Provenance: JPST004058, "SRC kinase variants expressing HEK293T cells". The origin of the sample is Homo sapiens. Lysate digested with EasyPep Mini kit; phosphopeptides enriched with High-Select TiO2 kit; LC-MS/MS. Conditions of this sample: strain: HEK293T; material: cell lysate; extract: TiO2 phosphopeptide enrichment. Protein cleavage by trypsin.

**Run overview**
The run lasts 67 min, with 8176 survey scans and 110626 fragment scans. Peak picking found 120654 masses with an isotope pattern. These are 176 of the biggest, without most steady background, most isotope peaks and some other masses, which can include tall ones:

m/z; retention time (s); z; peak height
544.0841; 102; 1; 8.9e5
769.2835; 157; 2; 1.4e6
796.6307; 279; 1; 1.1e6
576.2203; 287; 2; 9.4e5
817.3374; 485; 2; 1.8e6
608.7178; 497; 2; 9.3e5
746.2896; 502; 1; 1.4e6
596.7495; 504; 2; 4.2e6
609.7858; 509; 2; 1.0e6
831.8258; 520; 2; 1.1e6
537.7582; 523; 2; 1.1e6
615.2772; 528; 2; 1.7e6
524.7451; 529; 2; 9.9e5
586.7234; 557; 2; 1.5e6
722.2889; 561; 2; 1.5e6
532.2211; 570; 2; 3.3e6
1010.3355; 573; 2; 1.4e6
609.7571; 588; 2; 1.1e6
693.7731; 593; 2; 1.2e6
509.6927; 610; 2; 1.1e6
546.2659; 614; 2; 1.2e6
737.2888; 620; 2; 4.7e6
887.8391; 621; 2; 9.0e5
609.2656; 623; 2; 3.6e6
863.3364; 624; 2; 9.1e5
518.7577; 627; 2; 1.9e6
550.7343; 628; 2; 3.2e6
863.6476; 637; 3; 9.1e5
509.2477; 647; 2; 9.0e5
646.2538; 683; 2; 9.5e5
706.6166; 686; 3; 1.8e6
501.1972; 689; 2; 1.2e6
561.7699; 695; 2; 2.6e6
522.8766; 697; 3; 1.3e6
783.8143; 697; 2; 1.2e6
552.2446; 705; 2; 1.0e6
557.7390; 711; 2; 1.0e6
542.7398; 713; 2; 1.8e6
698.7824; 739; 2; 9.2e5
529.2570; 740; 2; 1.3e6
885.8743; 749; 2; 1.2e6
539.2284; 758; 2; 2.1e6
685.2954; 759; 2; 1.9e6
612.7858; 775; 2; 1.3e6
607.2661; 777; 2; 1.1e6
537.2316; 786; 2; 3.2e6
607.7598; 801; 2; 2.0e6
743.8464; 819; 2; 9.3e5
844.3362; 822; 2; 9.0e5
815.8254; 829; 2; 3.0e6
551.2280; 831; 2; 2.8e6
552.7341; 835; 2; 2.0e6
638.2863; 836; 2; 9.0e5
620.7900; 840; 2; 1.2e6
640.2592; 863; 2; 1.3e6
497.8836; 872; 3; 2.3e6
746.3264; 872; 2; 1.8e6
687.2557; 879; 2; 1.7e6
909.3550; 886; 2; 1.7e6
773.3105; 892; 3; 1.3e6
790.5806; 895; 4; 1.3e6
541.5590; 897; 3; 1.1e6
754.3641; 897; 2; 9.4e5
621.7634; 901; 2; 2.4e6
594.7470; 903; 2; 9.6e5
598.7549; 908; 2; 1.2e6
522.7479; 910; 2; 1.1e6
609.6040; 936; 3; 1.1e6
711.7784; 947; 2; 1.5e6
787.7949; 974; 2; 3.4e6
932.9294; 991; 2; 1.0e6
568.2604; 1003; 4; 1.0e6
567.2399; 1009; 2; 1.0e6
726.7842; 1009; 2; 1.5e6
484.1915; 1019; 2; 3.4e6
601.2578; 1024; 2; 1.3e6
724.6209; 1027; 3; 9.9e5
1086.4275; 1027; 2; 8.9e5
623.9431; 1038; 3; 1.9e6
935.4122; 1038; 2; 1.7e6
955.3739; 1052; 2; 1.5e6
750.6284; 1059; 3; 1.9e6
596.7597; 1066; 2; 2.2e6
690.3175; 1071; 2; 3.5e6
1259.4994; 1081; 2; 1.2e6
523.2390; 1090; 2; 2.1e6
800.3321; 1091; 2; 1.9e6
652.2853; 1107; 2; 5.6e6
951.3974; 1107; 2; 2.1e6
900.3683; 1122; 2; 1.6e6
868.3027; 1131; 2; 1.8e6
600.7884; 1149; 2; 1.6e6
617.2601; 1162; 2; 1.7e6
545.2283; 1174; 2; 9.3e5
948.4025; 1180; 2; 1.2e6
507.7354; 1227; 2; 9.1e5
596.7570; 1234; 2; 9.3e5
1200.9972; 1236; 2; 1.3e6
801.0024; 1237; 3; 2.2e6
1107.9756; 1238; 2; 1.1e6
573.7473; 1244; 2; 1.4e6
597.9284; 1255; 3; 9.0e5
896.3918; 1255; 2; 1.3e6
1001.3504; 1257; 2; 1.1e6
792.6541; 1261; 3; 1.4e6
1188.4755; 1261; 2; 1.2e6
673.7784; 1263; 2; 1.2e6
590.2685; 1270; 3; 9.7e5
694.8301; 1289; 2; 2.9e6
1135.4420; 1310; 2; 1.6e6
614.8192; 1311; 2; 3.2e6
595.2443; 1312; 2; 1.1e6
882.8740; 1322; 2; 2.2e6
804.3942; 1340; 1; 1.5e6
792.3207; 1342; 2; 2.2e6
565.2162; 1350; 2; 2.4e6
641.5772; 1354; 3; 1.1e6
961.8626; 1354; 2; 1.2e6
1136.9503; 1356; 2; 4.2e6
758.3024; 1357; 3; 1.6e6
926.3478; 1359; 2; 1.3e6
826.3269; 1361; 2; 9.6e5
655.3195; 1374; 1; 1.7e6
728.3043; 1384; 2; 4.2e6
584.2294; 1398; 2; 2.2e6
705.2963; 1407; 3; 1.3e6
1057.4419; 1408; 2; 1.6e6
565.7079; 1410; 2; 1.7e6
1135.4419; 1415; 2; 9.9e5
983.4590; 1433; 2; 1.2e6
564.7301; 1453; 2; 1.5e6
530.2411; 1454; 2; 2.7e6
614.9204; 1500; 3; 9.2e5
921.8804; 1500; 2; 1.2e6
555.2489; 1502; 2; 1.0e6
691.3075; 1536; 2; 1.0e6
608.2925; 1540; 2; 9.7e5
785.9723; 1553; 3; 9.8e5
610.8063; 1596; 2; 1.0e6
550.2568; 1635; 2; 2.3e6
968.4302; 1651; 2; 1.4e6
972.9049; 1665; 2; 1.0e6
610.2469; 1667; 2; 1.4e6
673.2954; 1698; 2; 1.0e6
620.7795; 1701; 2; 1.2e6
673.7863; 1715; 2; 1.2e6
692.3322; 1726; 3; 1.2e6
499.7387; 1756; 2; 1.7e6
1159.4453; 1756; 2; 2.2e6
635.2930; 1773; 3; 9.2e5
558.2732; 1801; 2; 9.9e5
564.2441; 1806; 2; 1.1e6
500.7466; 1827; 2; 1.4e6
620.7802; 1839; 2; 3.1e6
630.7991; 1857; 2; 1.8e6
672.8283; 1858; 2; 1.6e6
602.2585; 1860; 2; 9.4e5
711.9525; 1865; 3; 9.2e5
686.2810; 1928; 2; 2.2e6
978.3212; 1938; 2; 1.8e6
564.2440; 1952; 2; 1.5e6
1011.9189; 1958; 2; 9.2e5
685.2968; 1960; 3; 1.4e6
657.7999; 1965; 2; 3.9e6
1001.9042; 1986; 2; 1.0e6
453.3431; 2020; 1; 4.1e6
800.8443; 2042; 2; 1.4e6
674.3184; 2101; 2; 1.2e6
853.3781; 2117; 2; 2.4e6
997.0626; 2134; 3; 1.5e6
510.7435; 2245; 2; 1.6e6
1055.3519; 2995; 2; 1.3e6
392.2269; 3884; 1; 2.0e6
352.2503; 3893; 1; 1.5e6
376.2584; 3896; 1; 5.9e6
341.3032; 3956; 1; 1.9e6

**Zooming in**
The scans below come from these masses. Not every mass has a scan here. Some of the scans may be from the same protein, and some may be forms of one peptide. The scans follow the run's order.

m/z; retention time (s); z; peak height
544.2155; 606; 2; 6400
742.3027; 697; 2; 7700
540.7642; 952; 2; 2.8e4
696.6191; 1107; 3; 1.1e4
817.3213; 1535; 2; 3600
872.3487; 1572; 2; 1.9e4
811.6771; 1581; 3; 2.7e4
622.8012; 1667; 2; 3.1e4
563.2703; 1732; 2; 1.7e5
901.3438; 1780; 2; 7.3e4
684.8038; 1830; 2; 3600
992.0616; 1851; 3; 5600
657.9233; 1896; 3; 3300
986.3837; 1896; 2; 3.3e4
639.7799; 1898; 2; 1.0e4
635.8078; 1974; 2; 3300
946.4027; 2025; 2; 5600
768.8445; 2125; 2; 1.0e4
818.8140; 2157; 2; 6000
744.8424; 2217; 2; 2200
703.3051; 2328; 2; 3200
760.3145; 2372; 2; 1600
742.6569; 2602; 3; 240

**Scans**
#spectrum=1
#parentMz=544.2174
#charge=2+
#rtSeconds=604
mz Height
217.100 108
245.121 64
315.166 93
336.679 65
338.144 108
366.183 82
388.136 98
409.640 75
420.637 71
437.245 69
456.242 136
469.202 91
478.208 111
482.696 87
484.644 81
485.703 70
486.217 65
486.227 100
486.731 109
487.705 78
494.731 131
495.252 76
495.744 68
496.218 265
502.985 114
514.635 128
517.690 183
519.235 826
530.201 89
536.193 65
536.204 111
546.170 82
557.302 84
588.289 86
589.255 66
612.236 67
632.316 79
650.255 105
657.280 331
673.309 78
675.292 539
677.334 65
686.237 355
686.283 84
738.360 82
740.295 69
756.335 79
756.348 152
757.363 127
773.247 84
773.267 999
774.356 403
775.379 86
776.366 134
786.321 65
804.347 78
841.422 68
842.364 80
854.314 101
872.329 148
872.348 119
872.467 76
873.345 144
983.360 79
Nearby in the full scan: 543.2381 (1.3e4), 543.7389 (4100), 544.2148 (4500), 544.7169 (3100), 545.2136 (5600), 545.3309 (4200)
Candidates, best first:
#1 SQVSS[Phospho]PC[Carbamidomethyl]SR - 95%
Source protein: Adenine DNA glycosylase (MUTYH, Q9UIF7)
Fragment annotation: 245.121 = y2-NH3, 315.166 = b3, 338.144 = y6-H3PO4^2+, 519.235 = y4, 675.292 = y6-H3PO4, 686.237 = y5, 773.267 = y6, 774.356 = y7-H3PO4, 854.314 = y7-H2O, 872.329 = y7, 983.360 = y8-NH3

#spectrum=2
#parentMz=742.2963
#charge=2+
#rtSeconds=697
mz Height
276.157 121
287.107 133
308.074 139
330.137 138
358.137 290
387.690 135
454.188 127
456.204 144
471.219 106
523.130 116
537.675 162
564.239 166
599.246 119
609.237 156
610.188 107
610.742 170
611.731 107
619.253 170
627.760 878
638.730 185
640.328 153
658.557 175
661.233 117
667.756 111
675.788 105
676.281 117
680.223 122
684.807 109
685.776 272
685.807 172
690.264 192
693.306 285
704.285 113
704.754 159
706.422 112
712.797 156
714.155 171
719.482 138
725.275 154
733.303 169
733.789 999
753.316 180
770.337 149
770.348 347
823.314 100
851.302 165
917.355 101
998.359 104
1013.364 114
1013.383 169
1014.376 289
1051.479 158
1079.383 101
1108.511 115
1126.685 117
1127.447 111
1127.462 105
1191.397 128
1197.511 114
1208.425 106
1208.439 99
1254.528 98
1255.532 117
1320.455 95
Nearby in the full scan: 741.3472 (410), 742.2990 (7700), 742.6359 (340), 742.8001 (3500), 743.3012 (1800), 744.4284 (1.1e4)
Candidates, best first:
#1 NDGALY[Phospho]HNNEEK - 99%
Source protein: SPRY domain-containing protein 7 (SPRYD7, Q5W111)
Fragment annotation: 276.157 = y2, 358.137 = b4, 454.188 = b5-NH3, 471.219 = b5, 599.246 = y9^2+, 619.253 = y10-NH3^2+, 627.760 = y10^2+, 676.281 = y11-H2O^2+, 693.306 = prec-H3PO4^2+, 733.303 = prec-H2O^2+, 733.789 = prec-NH3^2+, 753.316 = y6-NH3, 770.348 = y6, 823.314 = a7, 851.302 = b7, 1013.364 = y7, 1079.383 = b9, 1191.397 = b10-NH3, 1197.511 = y9, 1208.439 = b10, 1254.528 = y10, 1255.532 = y10 isotope, 1320.455 = b11-NH3

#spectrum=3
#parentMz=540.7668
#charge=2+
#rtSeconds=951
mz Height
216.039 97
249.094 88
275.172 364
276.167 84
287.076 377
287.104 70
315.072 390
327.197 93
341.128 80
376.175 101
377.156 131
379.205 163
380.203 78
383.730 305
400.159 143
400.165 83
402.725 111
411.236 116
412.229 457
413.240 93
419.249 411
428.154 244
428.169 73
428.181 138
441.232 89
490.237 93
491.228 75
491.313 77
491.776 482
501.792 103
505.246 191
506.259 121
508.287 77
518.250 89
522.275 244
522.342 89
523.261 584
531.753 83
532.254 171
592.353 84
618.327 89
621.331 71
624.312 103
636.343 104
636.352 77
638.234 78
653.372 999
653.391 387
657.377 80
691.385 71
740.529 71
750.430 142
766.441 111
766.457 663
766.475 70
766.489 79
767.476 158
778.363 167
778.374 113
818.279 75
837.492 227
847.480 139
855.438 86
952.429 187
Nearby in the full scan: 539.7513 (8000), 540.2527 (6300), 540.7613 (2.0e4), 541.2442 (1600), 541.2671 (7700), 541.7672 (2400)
Candidates, best first:
#1 Y[Phospho]ALIQHQK - 99%
Source protein: Transcriptional repressor CTCF (CTCF, P49711) (or a close relative)
Fragment annotation: 216.039 = a1, 275.172 = y2, 287.076 = a2, 315.072 = b2, 379.205 = internal IQH, 383.730 = y6^2+, 400.165 = a3, 412.229 = y3, 419.249 = y7^2+, 428.154 = b3, 491.776 = prec-H3PO4^2+, 522.275 = y4-H2O, 523.261 = y4-NH3, 531.753 = prec-H2O^2+, 532.254 = prec-NH3^2+, 636.343 = y5-NH3, 653.372 = y5, 766.457 = y6, 837.492 = y7

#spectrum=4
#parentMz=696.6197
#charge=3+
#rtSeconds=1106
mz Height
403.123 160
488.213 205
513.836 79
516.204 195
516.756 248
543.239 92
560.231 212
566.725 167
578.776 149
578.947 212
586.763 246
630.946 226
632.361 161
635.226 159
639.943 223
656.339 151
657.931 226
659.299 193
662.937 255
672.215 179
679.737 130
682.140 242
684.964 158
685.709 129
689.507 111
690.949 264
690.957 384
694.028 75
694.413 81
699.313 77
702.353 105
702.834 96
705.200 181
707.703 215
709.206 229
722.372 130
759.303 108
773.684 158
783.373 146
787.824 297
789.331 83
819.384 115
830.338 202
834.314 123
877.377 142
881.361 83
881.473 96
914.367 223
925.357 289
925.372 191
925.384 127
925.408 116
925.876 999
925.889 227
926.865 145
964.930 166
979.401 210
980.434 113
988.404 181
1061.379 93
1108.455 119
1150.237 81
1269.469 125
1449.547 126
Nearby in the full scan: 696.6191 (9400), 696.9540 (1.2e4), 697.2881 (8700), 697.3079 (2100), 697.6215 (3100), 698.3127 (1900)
Candidates, best first:
#1 THSGEKPY[Phospho]EC[Carbamidomethyl]YIC[Carbamidomethyl]HAR - 85%
Source protein: Transcriptional repressor CTCF (CTCF, P49711)
Fragment annotation: 543.239 = y4, 635.226 = b10^2+, 690.949 = prec-NH3^3+, 819.384 = y6, 925.372 = y14^2+, 979.401 = y7, 1108.455 = y8, 1269.469 = b10

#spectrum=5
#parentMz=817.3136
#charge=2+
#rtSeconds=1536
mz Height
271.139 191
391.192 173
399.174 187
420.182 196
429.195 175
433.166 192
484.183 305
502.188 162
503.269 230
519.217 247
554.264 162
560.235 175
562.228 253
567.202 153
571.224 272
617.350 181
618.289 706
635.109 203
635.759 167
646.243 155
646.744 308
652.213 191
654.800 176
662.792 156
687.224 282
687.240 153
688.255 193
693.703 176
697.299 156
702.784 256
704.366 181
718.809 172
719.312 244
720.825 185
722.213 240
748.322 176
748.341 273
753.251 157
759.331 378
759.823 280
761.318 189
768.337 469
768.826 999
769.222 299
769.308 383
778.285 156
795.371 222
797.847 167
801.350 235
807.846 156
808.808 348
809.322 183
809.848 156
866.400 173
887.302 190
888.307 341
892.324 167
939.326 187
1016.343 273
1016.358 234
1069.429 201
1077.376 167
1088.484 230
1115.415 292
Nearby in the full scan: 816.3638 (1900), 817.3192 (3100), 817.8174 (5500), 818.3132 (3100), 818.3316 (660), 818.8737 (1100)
Candidates, best first:
#1 NGFEAVEAEGS[Phospho]AGC[Carbamidomethyl]R - 90%
Source protein: rRNA N(6)-adenosine-methyltransferase ZCCHC4 (ZCCHC4, Q9H5U6)
Fragment annotation: 429.195 = internal EAVE, 502.188 = b5-NH3, 519.217 = b5, 618.289 = b6, 687.224 = y6, 808.808 = prec-NH3^2+, 887.302 = y8, 1016.343 = y9, 1115.415 = y10

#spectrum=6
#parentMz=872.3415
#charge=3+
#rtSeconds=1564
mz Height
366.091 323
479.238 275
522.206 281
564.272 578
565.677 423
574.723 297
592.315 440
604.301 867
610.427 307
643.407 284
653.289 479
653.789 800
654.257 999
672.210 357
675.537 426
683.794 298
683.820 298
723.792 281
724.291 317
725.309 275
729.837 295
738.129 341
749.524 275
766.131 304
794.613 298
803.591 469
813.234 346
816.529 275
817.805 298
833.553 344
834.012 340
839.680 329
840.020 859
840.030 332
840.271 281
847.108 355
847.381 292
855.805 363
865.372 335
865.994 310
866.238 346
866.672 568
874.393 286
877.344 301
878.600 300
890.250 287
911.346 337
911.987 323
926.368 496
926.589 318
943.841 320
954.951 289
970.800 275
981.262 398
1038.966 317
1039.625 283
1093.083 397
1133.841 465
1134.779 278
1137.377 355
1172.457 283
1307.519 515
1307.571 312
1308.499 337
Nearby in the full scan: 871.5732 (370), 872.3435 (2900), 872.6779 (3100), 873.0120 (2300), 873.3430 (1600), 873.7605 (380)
Candidates, best first:
#1 KLDFNS[Phospho]PGGSS[Phospho]PVENSDC[Carbamidomethyl]STNSR - 35%
#2 KLDFNS[Phospho]PGGS[Phospho]SPVENSDC[Carbamidomethyl]STNSR - 15%
#3 KLDFNSPGGS[Phospho]S[Phospho]PVENSDC[Carbamidomethyl]STNSR - 5%
Source protein: Little elongation complex subunit 1 (ICE1, Q9Y2F5), if the peptide is right
Fragment annotation, taking the likeliest candidate: 564.272 = y5, 723.792 = b13^2+, 724.291 = y6, 839.680 = prec-H3PO4^3+, 840.020 = prec-H3PO4^3+ isotope, 866.672 = prec-NH3^3+, 926.368 = y8

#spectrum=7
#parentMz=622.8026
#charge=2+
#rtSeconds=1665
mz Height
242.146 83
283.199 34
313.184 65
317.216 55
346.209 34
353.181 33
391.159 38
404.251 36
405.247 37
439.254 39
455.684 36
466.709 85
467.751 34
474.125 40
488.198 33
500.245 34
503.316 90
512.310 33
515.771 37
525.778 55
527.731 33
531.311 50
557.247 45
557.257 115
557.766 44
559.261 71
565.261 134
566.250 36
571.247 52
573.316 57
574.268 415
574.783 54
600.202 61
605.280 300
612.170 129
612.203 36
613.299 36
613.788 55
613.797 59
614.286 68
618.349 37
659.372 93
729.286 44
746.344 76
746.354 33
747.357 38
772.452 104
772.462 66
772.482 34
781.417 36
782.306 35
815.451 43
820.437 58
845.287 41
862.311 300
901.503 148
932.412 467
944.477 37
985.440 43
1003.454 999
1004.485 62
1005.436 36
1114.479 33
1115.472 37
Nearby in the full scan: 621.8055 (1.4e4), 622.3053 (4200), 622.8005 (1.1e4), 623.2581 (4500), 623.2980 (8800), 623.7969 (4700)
Candidates, best first:
#1 LQAGEY[Phospho]VSLGK - 99%
Source protein: Fatty acid CoA ligase Acsl3 (ACSL3, O95573) (or a close relative)
Fragment annotation: 242.146 = b2, 313.184 = b3, 317.216 = y3, 353.181 = b4-NH3, 404.251 = y4, 466.709 = y8^2+, 503.316 = y5, 557.257 = y10-H2O^2+, 566.250 = y10^2+, 613.797 = prec-H2O^2+, 614.286 = prec-NH3^2+, 746.344 = y6, 932.412 = y8, 985.440 = y9-H2O, 1003.454 = y9, 1114.479 = y10-NH3, 1115.472 = y10-NH3 isotope

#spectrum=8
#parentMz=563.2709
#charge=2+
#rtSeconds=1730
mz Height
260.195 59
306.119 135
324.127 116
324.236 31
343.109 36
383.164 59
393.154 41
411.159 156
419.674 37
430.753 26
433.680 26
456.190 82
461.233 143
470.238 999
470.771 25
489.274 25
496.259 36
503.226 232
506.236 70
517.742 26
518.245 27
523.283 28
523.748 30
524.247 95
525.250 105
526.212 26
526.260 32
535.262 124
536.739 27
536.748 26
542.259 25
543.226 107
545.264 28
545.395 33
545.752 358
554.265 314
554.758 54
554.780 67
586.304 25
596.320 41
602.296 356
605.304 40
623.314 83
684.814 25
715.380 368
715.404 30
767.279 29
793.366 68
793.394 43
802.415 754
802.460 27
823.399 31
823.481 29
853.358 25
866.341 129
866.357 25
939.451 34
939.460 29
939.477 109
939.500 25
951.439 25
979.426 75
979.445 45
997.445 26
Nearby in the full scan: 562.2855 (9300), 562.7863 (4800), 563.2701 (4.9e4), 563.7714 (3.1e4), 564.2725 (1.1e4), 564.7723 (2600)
Candidates, best first:
#1 GEHSIVY[Phospho]LK - 99%
Source protein: Peptidyl-prolyl cis-trans isomerase FKBP4 (FKBP4, Q02790)
Fragment annotation: 260.195 = y2, 306.119 = b3-H2O, 324.127 = b3, 383.164 = a4, 393.154 = b4-H2O, 411.159 = b4, 433.680 = b7^2+, 456.190 = internal IVY[Phospho], 461.233 = y7-H2O^2+, 470.238 = y7^2+, 503.226 = y3, 506.236 = b5-H2O, 524.247 = b5, 554.265 = prec-H2O^2+, 554.758 = prec-NH3^2+, 602.296 = y4, 605.304 = b6-H2O, 623.314 = b6, 715.380 = y5, 802.415 = y6, 866.341 = b7, 939.477 = y7, 951.439 = a8, 979.426 = b8

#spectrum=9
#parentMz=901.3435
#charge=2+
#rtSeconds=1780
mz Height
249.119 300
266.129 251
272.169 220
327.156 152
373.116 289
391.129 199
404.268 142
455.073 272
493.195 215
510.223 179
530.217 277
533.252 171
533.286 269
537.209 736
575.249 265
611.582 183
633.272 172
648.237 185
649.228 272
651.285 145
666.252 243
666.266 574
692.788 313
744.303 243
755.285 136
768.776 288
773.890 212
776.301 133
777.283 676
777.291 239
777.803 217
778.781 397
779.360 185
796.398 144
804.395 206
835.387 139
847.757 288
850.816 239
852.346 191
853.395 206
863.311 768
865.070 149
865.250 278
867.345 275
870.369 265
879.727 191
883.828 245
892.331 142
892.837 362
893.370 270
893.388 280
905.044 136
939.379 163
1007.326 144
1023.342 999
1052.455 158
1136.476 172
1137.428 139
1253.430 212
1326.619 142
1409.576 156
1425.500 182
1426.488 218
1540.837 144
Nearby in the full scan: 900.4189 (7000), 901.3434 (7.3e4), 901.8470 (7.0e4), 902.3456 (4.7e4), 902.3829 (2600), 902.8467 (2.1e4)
Candidates, best first:
#1 TFQC[Carbamidomethyl]ELC[Carbamidomethyl]SY[Phospho]TC[Carbamidomethyl]PR - 98%
Source protein: Transcriptional repressor CTCF (CTCF, P49711)
Fragment annotation: 249.119 = b2, 272.169 = y2, 533.252 = y4, 537.209 = b4, 648.237 = b5-H2O, 649.228 = b5-NH3, 666.252 = b5, 768.776 = y11-NH3^2+, 777.283 = y11^2+, 850.816 = y12^2+, 852.346 = prec-H3PO4^2+, 863.311 = y6, 892.331 = prec-H2O^2+, 892.837 = prec-NH3^2+, 939.379 = b7, 1023.342 = y7, 1425.500 = y10

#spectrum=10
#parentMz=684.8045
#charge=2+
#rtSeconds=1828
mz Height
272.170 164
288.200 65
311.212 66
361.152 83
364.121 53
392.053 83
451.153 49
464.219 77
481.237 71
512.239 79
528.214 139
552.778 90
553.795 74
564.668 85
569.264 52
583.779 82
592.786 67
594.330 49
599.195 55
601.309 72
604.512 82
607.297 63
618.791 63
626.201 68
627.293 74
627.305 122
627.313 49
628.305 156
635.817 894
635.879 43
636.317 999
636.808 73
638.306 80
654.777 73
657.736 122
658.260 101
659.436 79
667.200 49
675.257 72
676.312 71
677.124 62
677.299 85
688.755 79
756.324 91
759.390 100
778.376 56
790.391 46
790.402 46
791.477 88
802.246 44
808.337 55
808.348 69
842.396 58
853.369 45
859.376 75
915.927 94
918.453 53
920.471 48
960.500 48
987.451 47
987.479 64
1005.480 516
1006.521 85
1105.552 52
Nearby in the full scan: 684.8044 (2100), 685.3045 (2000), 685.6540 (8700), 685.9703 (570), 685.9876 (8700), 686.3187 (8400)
Candidates, best first:
#1 S[Phospho]PVSQLDC[Carbamidomethyl]LNR - 99%
Source protein: Transducin-like enhancer protein 4 (TLE4, Q04727) (or a close relative)
Fragment annotation: 364.121 = b3, 451.153 = b4, 481.237 = b5-H3PO4, 552.778 = y9^2+, 592.786 = y10-NH3^2+, 594.330 = b6-H3PO4, 601.309 = y10^2+, 635.817 = prec-H3PO4^2+, 636.317 = prec-H3PO4^2+ isotope, 677.299 = y5, 790.391 = y6, 918.453 = y7, 987.479 = y8-H2O, 1005.480 = y8

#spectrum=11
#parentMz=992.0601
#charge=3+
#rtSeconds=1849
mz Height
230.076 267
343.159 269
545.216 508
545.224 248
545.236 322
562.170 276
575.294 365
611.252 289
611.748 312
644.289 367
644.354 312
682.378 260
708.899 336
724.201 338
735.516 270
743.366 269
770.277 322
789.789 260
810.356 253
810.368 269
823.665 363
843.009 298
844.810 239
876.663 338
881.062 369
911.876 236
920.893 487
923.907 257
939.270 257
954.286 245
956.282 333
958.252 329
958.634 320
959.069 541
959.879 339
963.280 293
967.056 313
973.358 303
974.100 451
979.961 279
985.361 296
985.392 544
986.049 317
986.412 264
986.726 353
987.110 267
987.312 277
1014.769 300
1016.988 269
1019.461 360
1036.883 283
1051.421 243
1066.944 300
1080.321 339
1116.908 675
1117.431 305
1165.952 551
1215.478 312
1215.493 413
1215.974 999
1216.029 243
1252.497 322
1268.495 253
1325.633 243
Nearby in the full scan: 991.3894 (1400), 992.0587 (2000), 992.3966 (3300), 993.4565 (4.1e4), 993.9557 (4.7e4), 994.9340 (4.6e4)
Candidates, best first: not identified

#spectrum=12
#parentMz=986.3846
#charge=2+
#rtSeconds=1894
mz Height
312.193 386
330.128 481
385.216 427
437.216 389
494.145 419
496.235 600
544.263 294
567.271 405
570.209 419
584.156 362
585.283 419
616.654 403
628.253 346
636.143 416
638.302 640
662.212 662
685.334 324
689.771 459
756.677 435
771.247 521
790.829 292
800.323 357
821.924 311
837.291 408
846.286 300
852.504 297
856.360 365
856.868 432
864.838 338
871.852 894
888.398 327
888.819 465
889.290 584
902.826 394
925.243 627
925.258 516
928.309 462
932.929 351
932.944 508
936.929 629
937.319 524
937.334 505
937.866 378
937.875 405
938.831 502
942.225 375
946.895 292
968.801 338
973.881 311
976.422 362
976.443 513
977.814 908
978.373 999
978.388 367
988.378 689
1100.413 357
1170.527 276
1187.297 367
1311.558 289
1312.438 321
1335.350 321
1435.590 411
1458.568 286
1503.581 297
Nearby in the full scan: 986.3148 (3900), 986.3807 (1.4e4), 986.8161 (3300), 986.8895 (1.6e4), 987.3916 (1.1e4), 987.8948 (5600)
Candidates, best first:
#1 VRENNY[Phospho]T[Phospho]YEFDFSK - 30%
#2 VRENNYT[Phospho]Y[Phospho]EFDFSK - 15%
#3 VRENNY[Phospho]TY[Phospho]EFDFSK - 10%
Source protein: tRNA (guanine(37)-N(1))-methyltransferase (TRMT5, Q32P41), if the peptide is right
Fragment annotation, taking the likeliest candidate: 385.216 = b3, 496.235 = y4, 689.771 = b10-H3PO4^2+, 1312.438 = b9-NH3

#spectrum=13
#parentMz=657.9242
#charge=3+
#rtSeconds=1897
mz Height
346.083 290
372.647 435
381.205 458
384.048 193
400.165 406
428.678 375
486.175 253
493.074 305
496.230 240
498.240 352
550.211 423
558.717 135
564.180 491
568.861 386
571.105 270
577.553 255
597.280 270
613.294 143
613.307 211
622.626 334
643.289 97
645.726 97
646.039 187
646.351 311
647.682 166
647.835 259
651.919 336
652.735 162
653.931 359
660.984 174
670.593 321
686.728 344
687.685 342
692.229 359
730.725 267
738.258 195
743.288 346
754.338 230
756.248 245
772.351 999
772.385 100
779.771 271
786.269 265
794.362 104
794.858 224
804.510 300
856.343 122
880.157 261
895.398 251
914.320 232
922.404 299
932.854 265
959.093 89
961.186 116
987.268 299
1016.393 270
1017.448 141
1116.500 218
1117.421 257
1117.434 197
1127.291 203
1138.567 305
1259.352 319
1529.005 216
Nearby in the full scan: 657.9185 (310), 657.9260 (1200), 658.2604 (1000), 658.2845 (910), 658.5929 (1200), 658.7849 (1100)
Candidates, best first:
#1 VRENNY[Phospho]TY[Phospho]EFDFSK - 55%
Source protein: tRNA (guanine(37)-N(1))-methyltransferase (TRMT5, Q32P41), if the peptide is right
Fragment annotation: 428.678 = b6^2+, 550.211 = y8-NH3^2+, 558.717 = y8^2+, 613.307 = b5, 651.919 = prec-H2O^3+, 754.338 = y6-H2O, 772.351 = y6, 856.343 = b6

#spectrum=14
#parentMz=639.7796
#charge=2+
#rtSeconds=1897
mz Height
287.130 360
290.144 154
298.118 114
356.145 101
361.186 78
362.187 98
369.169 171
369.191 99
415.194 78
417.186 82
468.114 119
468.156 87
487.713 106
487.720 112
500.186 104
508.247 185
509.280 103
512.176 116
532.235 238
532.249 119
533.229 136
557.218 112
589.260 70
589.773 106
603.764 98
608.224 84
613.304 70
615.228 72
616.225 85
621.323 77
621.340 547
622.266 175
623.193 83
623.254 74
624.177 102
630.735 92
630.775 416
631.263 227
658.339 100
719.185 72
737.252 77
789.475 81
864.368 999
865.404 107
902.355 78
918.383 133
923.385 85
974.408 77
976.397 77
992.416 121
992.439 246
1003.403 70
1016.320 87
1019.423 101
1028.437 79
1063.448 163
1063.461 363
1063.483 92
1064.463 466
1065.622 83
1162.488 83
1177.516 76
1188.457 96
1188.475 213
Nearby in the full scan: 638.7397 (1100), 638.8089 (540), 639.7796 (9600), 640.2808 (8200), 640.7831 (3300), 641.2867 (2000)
Candidates, best first:
#1 TNAQY[Phospho]LFADR - 99%
Source protein: rRNA N(6)-adenosine-methyltransferase ZCCHC4 (ZCCHC4, Q9H5U6)
Fragment annotation: 287.130 = b3, 290.144 = y2, 361.186 = y3, 415.194 = b4, 487.713 = y7-H2O^2+, 508.247 = y4, 532.235 = y8^2+, 589.260 = y9^2+, 621.340 = y5, 630.775 = prec-H2O^2+, 631.263 = prec-NH3^2+, 864.368 = y6, 918.383 = b7, 974.408 = y7-H2O, 992.416 = y7, 1063.461 = y8, 1064.463 = y8 isotope, 1177.516 = y9

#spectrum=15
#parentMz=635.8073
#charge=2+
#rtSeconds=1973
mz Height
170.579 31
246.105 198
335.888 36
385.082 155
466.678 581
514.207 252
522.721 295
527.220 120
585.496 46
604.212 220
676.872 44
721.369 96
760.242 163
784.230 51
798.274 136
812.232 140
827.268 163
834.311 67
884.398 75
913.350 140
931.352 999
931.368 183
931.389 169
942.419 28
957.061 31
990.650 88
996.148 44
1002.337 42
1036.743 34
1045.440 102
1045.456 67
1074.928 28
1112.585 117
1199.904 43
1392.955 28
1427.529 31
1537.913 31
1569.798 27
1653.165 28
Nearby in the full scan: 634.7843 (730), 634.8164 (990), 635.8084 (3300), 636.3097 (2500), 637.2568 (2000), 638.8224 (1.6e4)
Candidates, best first:
#1 IILPTEEGY[Phospho]R - 90%
Source protein: rRNA N(6)-adenosine-methyltransferase ZCCHC4 (ZCCHC4, Q9H5U6)
Fragment annotation: 514.207 = y8-NH3^2+, 522.721 = y8^2+, 604.212 = y4, 834.311 = y6, 913.350 = y7-H2O, 931.352 = y7

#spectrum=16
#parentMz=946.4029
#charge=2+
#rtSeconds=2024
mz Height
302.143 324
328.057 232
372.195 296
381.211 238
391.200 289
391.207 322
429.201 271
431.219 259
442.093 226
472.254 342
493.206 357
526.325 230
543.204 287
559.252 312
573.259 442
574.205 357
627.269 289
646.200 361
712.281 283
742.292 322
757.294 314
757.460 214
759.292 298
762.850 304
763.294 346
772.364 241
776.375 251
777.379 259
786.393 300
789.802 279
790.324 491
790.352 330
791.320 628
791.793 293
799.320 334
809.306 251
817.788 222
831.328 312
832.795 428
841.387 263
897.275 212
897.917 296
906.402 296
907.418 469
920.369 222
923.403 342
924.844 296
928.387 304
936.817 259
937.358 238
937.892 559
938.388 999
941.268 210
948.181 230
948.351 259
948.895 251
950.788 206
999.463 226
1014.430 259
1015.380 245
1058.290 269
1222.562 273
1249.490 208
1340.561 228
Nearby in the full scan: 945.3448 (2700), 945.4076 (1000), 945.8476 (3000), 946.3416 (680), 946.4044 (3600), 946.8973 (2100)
Candidates, best first:
#1 VRENNYTY[Phospho]EFDFSK - 65%
#2 VRENNYT[Phospho]YEFDFSK - 20%
Source protein: tRNA (guanine(37)-N(1))-methyltransferase (TRMT5, Q32P41)
Fragment annotation, taking the likeliest candidate: 381.211 = y3, 772.364 = y6, 776.375 = b6, 937.892 = prec-NH3^2+, 938.388 = prec-NH3^2+ isotope, 1015.380 = y7, 1249.490 = b9

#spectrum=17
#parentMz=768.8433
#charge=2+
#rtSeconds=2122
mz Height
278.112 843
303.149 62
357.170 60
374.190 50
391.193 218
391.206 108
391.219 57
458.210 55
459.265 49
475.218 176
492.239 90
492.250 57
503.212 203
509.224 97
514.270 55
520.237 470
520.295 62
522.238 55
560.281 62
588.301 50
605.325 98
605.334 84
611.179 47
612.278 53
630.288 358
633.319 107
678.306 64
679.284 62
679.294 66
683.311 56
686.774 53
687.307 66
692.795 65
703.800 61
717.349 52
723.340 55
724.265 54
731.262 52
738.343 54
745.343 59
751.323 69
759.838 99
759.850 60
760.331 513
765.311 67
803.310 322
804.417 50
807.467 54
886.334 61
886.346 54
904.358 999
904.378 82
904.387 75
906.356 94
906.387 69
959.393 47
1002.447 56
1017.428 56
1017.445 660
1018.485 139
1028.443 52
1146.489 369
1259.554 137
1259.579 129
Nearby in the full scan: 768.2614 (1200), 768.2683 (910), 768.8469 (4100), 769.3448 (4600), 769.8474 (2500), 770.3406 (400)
Candidates, best first:
#1 YNLELTY[Phospho]EHFK - 99%
Source protein: tRNA (guanine(37)-N(1))-methyltransferase (TRMT5, Q32P41)
Fragment annotation: 278.112 = b2, 391.193 = b3, 503.212 = b4-NH3, 509.224 = y7^2+, 520.237 = b4, 560.281 = y4, 605.325 = a5, 630.288 = y9^2+, 633.319 = b5, 678.306 = y10-H2O^2+, 686.774 = b10-H2O^2+, 687.307 = y10^2+, 717.349 = b6-NH3, 759.838 = prec-H2O^2+, 760.331 = prec-NH3^2+, 803.310 = y5, 886.346 = y6-H2O, 904.358 = y6, 959.393 = b7-H2O, 1017.445 = y7, 1146.489 = y8, 1259.579 = y9

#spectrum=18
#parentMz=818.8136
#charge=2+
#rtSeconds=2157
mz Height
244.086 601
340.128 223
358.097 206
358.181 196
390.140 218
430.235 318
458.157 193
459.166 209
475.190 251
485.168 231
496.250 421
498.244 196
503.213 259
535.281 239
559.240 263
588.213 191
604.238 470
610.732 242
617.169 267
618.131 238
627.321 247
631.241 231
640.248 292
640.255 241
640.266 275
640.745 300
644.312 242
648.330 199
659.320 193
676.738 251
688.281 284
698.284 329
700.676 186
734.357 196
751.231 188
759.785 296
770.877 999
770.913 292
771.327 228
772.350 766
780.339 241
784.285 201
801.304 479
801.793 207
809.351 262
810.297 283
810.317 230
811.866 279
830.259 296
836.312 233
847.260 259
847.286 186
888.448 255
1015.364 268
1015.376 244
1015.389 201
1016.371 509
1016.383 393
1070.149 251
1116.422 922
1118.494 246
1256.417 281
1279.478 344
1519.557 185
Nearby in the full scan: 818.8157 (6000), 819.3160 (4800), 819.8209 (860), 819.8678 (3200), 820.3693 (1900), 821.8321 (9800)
Candidates, best first:
#1 ENNYTY[Phospho]EFDFSK - 99%
Source protein: tRNA (guanine(37)-N(1))-methyltransferase (TRMT5, Q32P41)
Fragment annotation: 340.128 = b3-H2O, 496.250 = y4, 604.238 = b5-H2O, 631.241 = y9-H2O^2+, 640.248 = y9^2+, 640.745 = y9^2+ isotope, 772.350 = y6, 810.297 = prec-NH3^2+, 847.260 = b6-H2O, 1015.376 = y7, 1116.422 = y8, 1256.417 = b9, 1279.478 = y9

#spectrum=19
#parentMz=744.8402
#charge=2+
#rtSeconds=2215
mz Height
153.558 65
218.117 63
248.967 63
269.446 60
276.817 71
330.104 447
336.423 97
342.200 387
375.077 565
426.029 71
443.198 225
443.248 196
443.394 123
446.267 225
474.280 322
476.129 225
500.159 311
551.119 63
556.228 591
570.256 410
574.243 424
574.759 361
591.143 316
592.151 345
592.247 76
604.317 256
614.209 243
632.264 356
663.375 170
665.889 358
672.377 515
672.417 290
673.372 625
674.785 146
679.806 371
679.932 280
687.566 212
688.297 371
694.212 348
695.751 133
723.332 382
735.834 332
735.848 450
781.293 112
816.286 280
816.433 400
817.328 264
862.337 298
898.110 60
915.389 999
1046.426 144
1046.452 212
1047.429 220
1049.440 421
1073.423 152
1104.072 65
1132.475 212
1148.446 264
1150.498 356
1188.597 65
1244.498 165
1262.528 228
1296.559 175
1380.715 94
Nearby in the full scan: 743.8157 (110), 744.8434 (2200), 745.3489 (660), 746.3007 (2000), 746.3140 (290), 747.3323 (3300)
Candidates, best first:
#1 ILDTMY[Phospho]PELSAR - 90%
Source protein: Little elongation complex subunit 1 (ICE1, Q9Y2F5)
Fragment annotation: 342.200 = b3, 443.248 = b4, 446.267 = y4, 574.243 = y9^2+, 672.377 = y6, 688.297 = y11^2+, 735.834 = prec-H2O^2+, 817.328 = b6, 915.389 = y7, 1046.426 = y8, 1244.498 = y10-H2O, 1262.528 = y10, 1296.559 = b11-H2O

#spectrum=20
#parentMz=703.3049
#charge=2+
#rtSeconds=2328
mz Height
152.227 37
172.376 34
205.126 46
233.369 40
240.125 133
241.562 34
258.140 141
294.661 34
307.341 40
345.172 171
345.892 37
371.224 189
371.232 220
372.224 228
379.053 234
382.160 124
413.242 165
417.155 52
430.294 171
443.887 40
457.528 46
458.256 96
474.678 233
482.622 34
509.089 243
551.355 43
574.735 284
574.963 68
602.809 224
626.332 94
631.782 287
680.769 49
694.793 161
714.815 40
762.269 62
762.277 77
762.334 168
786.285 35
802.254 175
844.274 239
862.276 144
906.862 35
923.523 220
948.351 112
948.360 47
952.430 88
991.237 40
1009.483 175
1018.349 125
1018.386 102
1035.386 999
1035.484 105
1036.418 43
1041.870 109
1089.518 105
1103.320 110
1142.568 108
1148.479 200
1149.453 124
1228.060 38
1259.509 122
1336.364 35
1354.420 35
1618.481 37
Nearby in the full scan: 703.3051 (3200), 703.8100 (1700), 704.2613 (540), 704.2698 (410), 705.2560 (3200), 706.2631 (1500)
Candidates, best first:
#1 GSLLSWY[Phospho]DQEK - 99%
Source protein: Adenine DNA glycosylase (MUTYH, Q9UIF7)
Fragment annotation: 258.140 = b3, 371.232 = b4, 458.256 = b5, 474.678 = y6^2+, 574.735 = y8^2+, 626.332 = b6-H2O, 694.793 = prec-NH3^2+, 762.269 = y5, 948.351 = y6, 1018.349 = y7-NH3, 1035.386 = y7, 1148.479 = y8, 1259.509 = b10

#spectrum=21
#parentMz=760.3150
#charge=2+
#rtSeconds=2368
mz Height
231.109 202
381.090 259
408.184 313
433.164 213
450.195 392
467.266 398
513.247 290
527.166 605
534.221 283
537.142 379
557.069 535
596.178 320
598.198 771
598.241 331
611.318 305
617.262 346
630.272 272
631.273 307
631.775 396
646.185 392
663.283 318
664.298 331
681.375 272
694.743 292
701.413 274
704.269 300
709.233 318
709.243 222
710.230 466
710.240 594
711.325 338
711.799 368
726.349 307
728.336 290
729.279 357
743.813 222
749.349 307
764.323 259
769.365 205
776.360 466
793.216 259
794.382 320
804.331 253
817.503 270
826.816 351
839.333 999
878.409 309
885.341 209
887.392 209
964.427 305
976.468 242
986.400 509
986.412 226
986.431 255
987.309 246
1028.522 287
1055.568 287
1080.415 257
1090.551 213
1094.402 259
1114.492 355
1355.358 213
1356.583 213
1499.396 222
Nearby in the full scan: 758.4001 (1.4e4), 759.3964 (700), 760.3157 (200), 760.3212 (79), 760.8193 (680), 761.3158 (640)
Candidates, best first:
#1 EEFQFLQAQY[Phospho]H - 99%
Source protein: Transducin-like enhancer protein 4 (TLE4, Q04727) (or a close relative)
Fragment annotation: 527.166 = y3, 534.221 = b4, 598.198 = y4, 631.273 = y9^2+, 631.775 = y9^2+ isotope, 663.283 = b5-H2O, 709.233 = y5-NH3, 711.325 = prec-H3PO4^2+, 776.360 = b6-H2O, 794.382 = b6, 839.333 = y6, 986.412 = y7, 1114.492 = y8

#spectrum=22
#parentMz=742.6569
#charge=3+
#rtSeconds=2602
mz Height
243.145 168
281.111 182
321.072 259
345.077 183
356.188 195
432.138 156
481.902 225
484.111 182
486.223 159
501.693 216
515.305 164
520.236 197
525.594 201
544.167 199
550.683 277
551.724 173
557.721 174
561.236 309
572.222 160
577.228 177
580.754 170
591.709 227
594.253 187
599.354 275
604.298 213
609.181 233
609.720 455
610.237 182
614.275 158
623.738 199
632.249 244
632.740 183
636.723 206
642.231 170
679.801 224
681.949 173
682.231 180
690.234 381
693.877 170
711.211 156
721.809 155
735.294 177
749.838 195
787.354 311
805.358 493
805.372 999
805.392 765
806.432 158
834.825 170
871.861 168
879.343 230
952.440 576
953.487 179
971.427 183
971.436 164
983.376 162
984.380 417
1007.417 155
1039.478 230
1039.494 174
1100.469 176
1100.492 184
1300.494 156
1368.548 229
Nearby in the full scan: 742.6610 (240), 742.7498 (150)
Candidates, best first:
#1 IVSWLEY[Phospho]ESSFSNEEAQK - 90%
Source protein: Peptidyl-prolyl cis-trans isomerase FKBP4 (FKBP4, Q02790)
Fragment annotation: 520.236 = y9^2+, 599.354 = b5, 604.298 = y5, 787.354 = y7-H2O, 805.372 = y7, 952.440 = y8, 971.427 = b7, 1007.417 = y16^2+, 1039.478 = y9, 1100.469 = b8

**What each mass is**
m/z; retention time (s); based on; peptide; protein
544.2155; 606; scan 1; SQVSS[Phospho]PC[Carbamidomethyl]SR; MUTYH
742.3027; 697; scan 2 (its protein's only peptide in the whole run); NDGALY[Phospho]HNNEEK; SPRYD7 (rests on one peptide)
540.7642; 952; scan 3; Y[Phospho]ALIQHQK; CTCF (or a close relative)
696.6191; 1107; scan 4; THSGEKPY[Phospho]EC[Carbamidomethyl]YIC[Carbamidomethyl]HAR; CTCF
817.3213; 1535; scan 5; NGFEAVEAEGS[Phospho]AGC[Carbamidomethyl]R; ZCCHC4
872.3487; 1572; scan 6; KLDFNS[Phospho]PGGSS[Phospho]PVENSDC[Carbamidomethyl]STNSR (only a guess); ICE1, if the peptide is right
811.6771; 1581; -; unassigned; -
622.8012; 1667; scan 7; LQAGEY[Phospho]VSLGK; ACSL3 (or a close relative)
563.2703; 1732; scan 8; GEHSIVY[Phospho]LK; FKBP4
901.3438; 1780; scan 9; TFQC[Carbamidomethyl]ELC[Carbamidomethyl]SY[Phospho]TC[Carbamidomethyl]PR; CTCF
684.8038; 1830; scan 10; S[Phospho]PVSQLDC[Carbamidomethyl]LNR; TLE4 (or a close relative)
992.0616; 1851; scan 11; unassigned; -
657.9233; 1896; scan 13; VRENNY[Phospho]TY[Phospho]EFDFSK (uncertain); TRMT5, if the peptide is right
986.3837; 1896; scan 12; VRENNY[Phospho]T[Phospho]YEFDFSK (only a guess); TRMT5, if the peptide is right
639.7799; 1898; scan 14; TNAQY[Phospho]LFADR; ZCCHC4
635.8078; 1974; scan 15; IILPTEEGY[Phospho]R; ZCCHC4
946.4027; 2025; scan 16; VRENNYTY[Phospho]EFDFSK (site uncertain); TRMT5
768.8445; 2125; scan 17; YNLELTY[Phospho]EHFK; TRMT5
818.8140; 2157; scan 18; ENNYTY[Phospho]EFDFSK; TRMT5
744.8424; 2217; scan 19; ILDTMY[Phospho]PELSAR; ICE1
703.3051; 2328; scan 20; GSLLSWY[Phospho]DQEK; MUTYH
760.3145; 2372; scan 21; EEFQFLQAQY[Phospho]H; TLE4 (or a close relative)
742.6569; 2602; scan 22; IVSWLEY[Phospho]ESSFSNEEAQK; FKBP4

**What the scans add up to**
- Scans 1 and 20: 2 peptides of Adenine DNA glycosylase (MUTYH, Q9UIF7). These scans cover residues 95-105 and 508-516 of its 546 residues.
- Scans 3, 4 and 9: 3 peptides of Transcriptional repressor CTCF (CTCF, P49711). These scans cover residues 265-277, 400-415 and 480-487 of its 727 residues. 1 of the peptides could also come from a close relative.
- Scans 5, 14 and 15: 3 peptides of rRNA N(6)-adenosine-methyltransferase ZCCHC4 (ZCCHC4, Q9H5U6). These scans cover residues 6-20, 169-178 and 369-378 of its 513 residues.
- Scans 8 and 22: 2 peptides of Peptidyl-prolyl cis-trans isomerase FKBP4 (FKBP4, Q02790). These scans cover residues 214-222 and 296-313 of its 459 residues.
- Scans 10 and 21: 2 peptides of Transducin-like enhancer protein 4 (TLE4, Q04727). These scans cover residues 37-47 and 522-532 of its 773 residues. Each could also come from a close relative.
- Scans 16, 17 and 18: 3 peptides of tRNA (guanine(37)-N(1))-methyltransferase (TRMT5, Q32P41). These scans cover residues 171-181 and 265-278 of its 509 residues. Scans 12 and 13 may belong here too.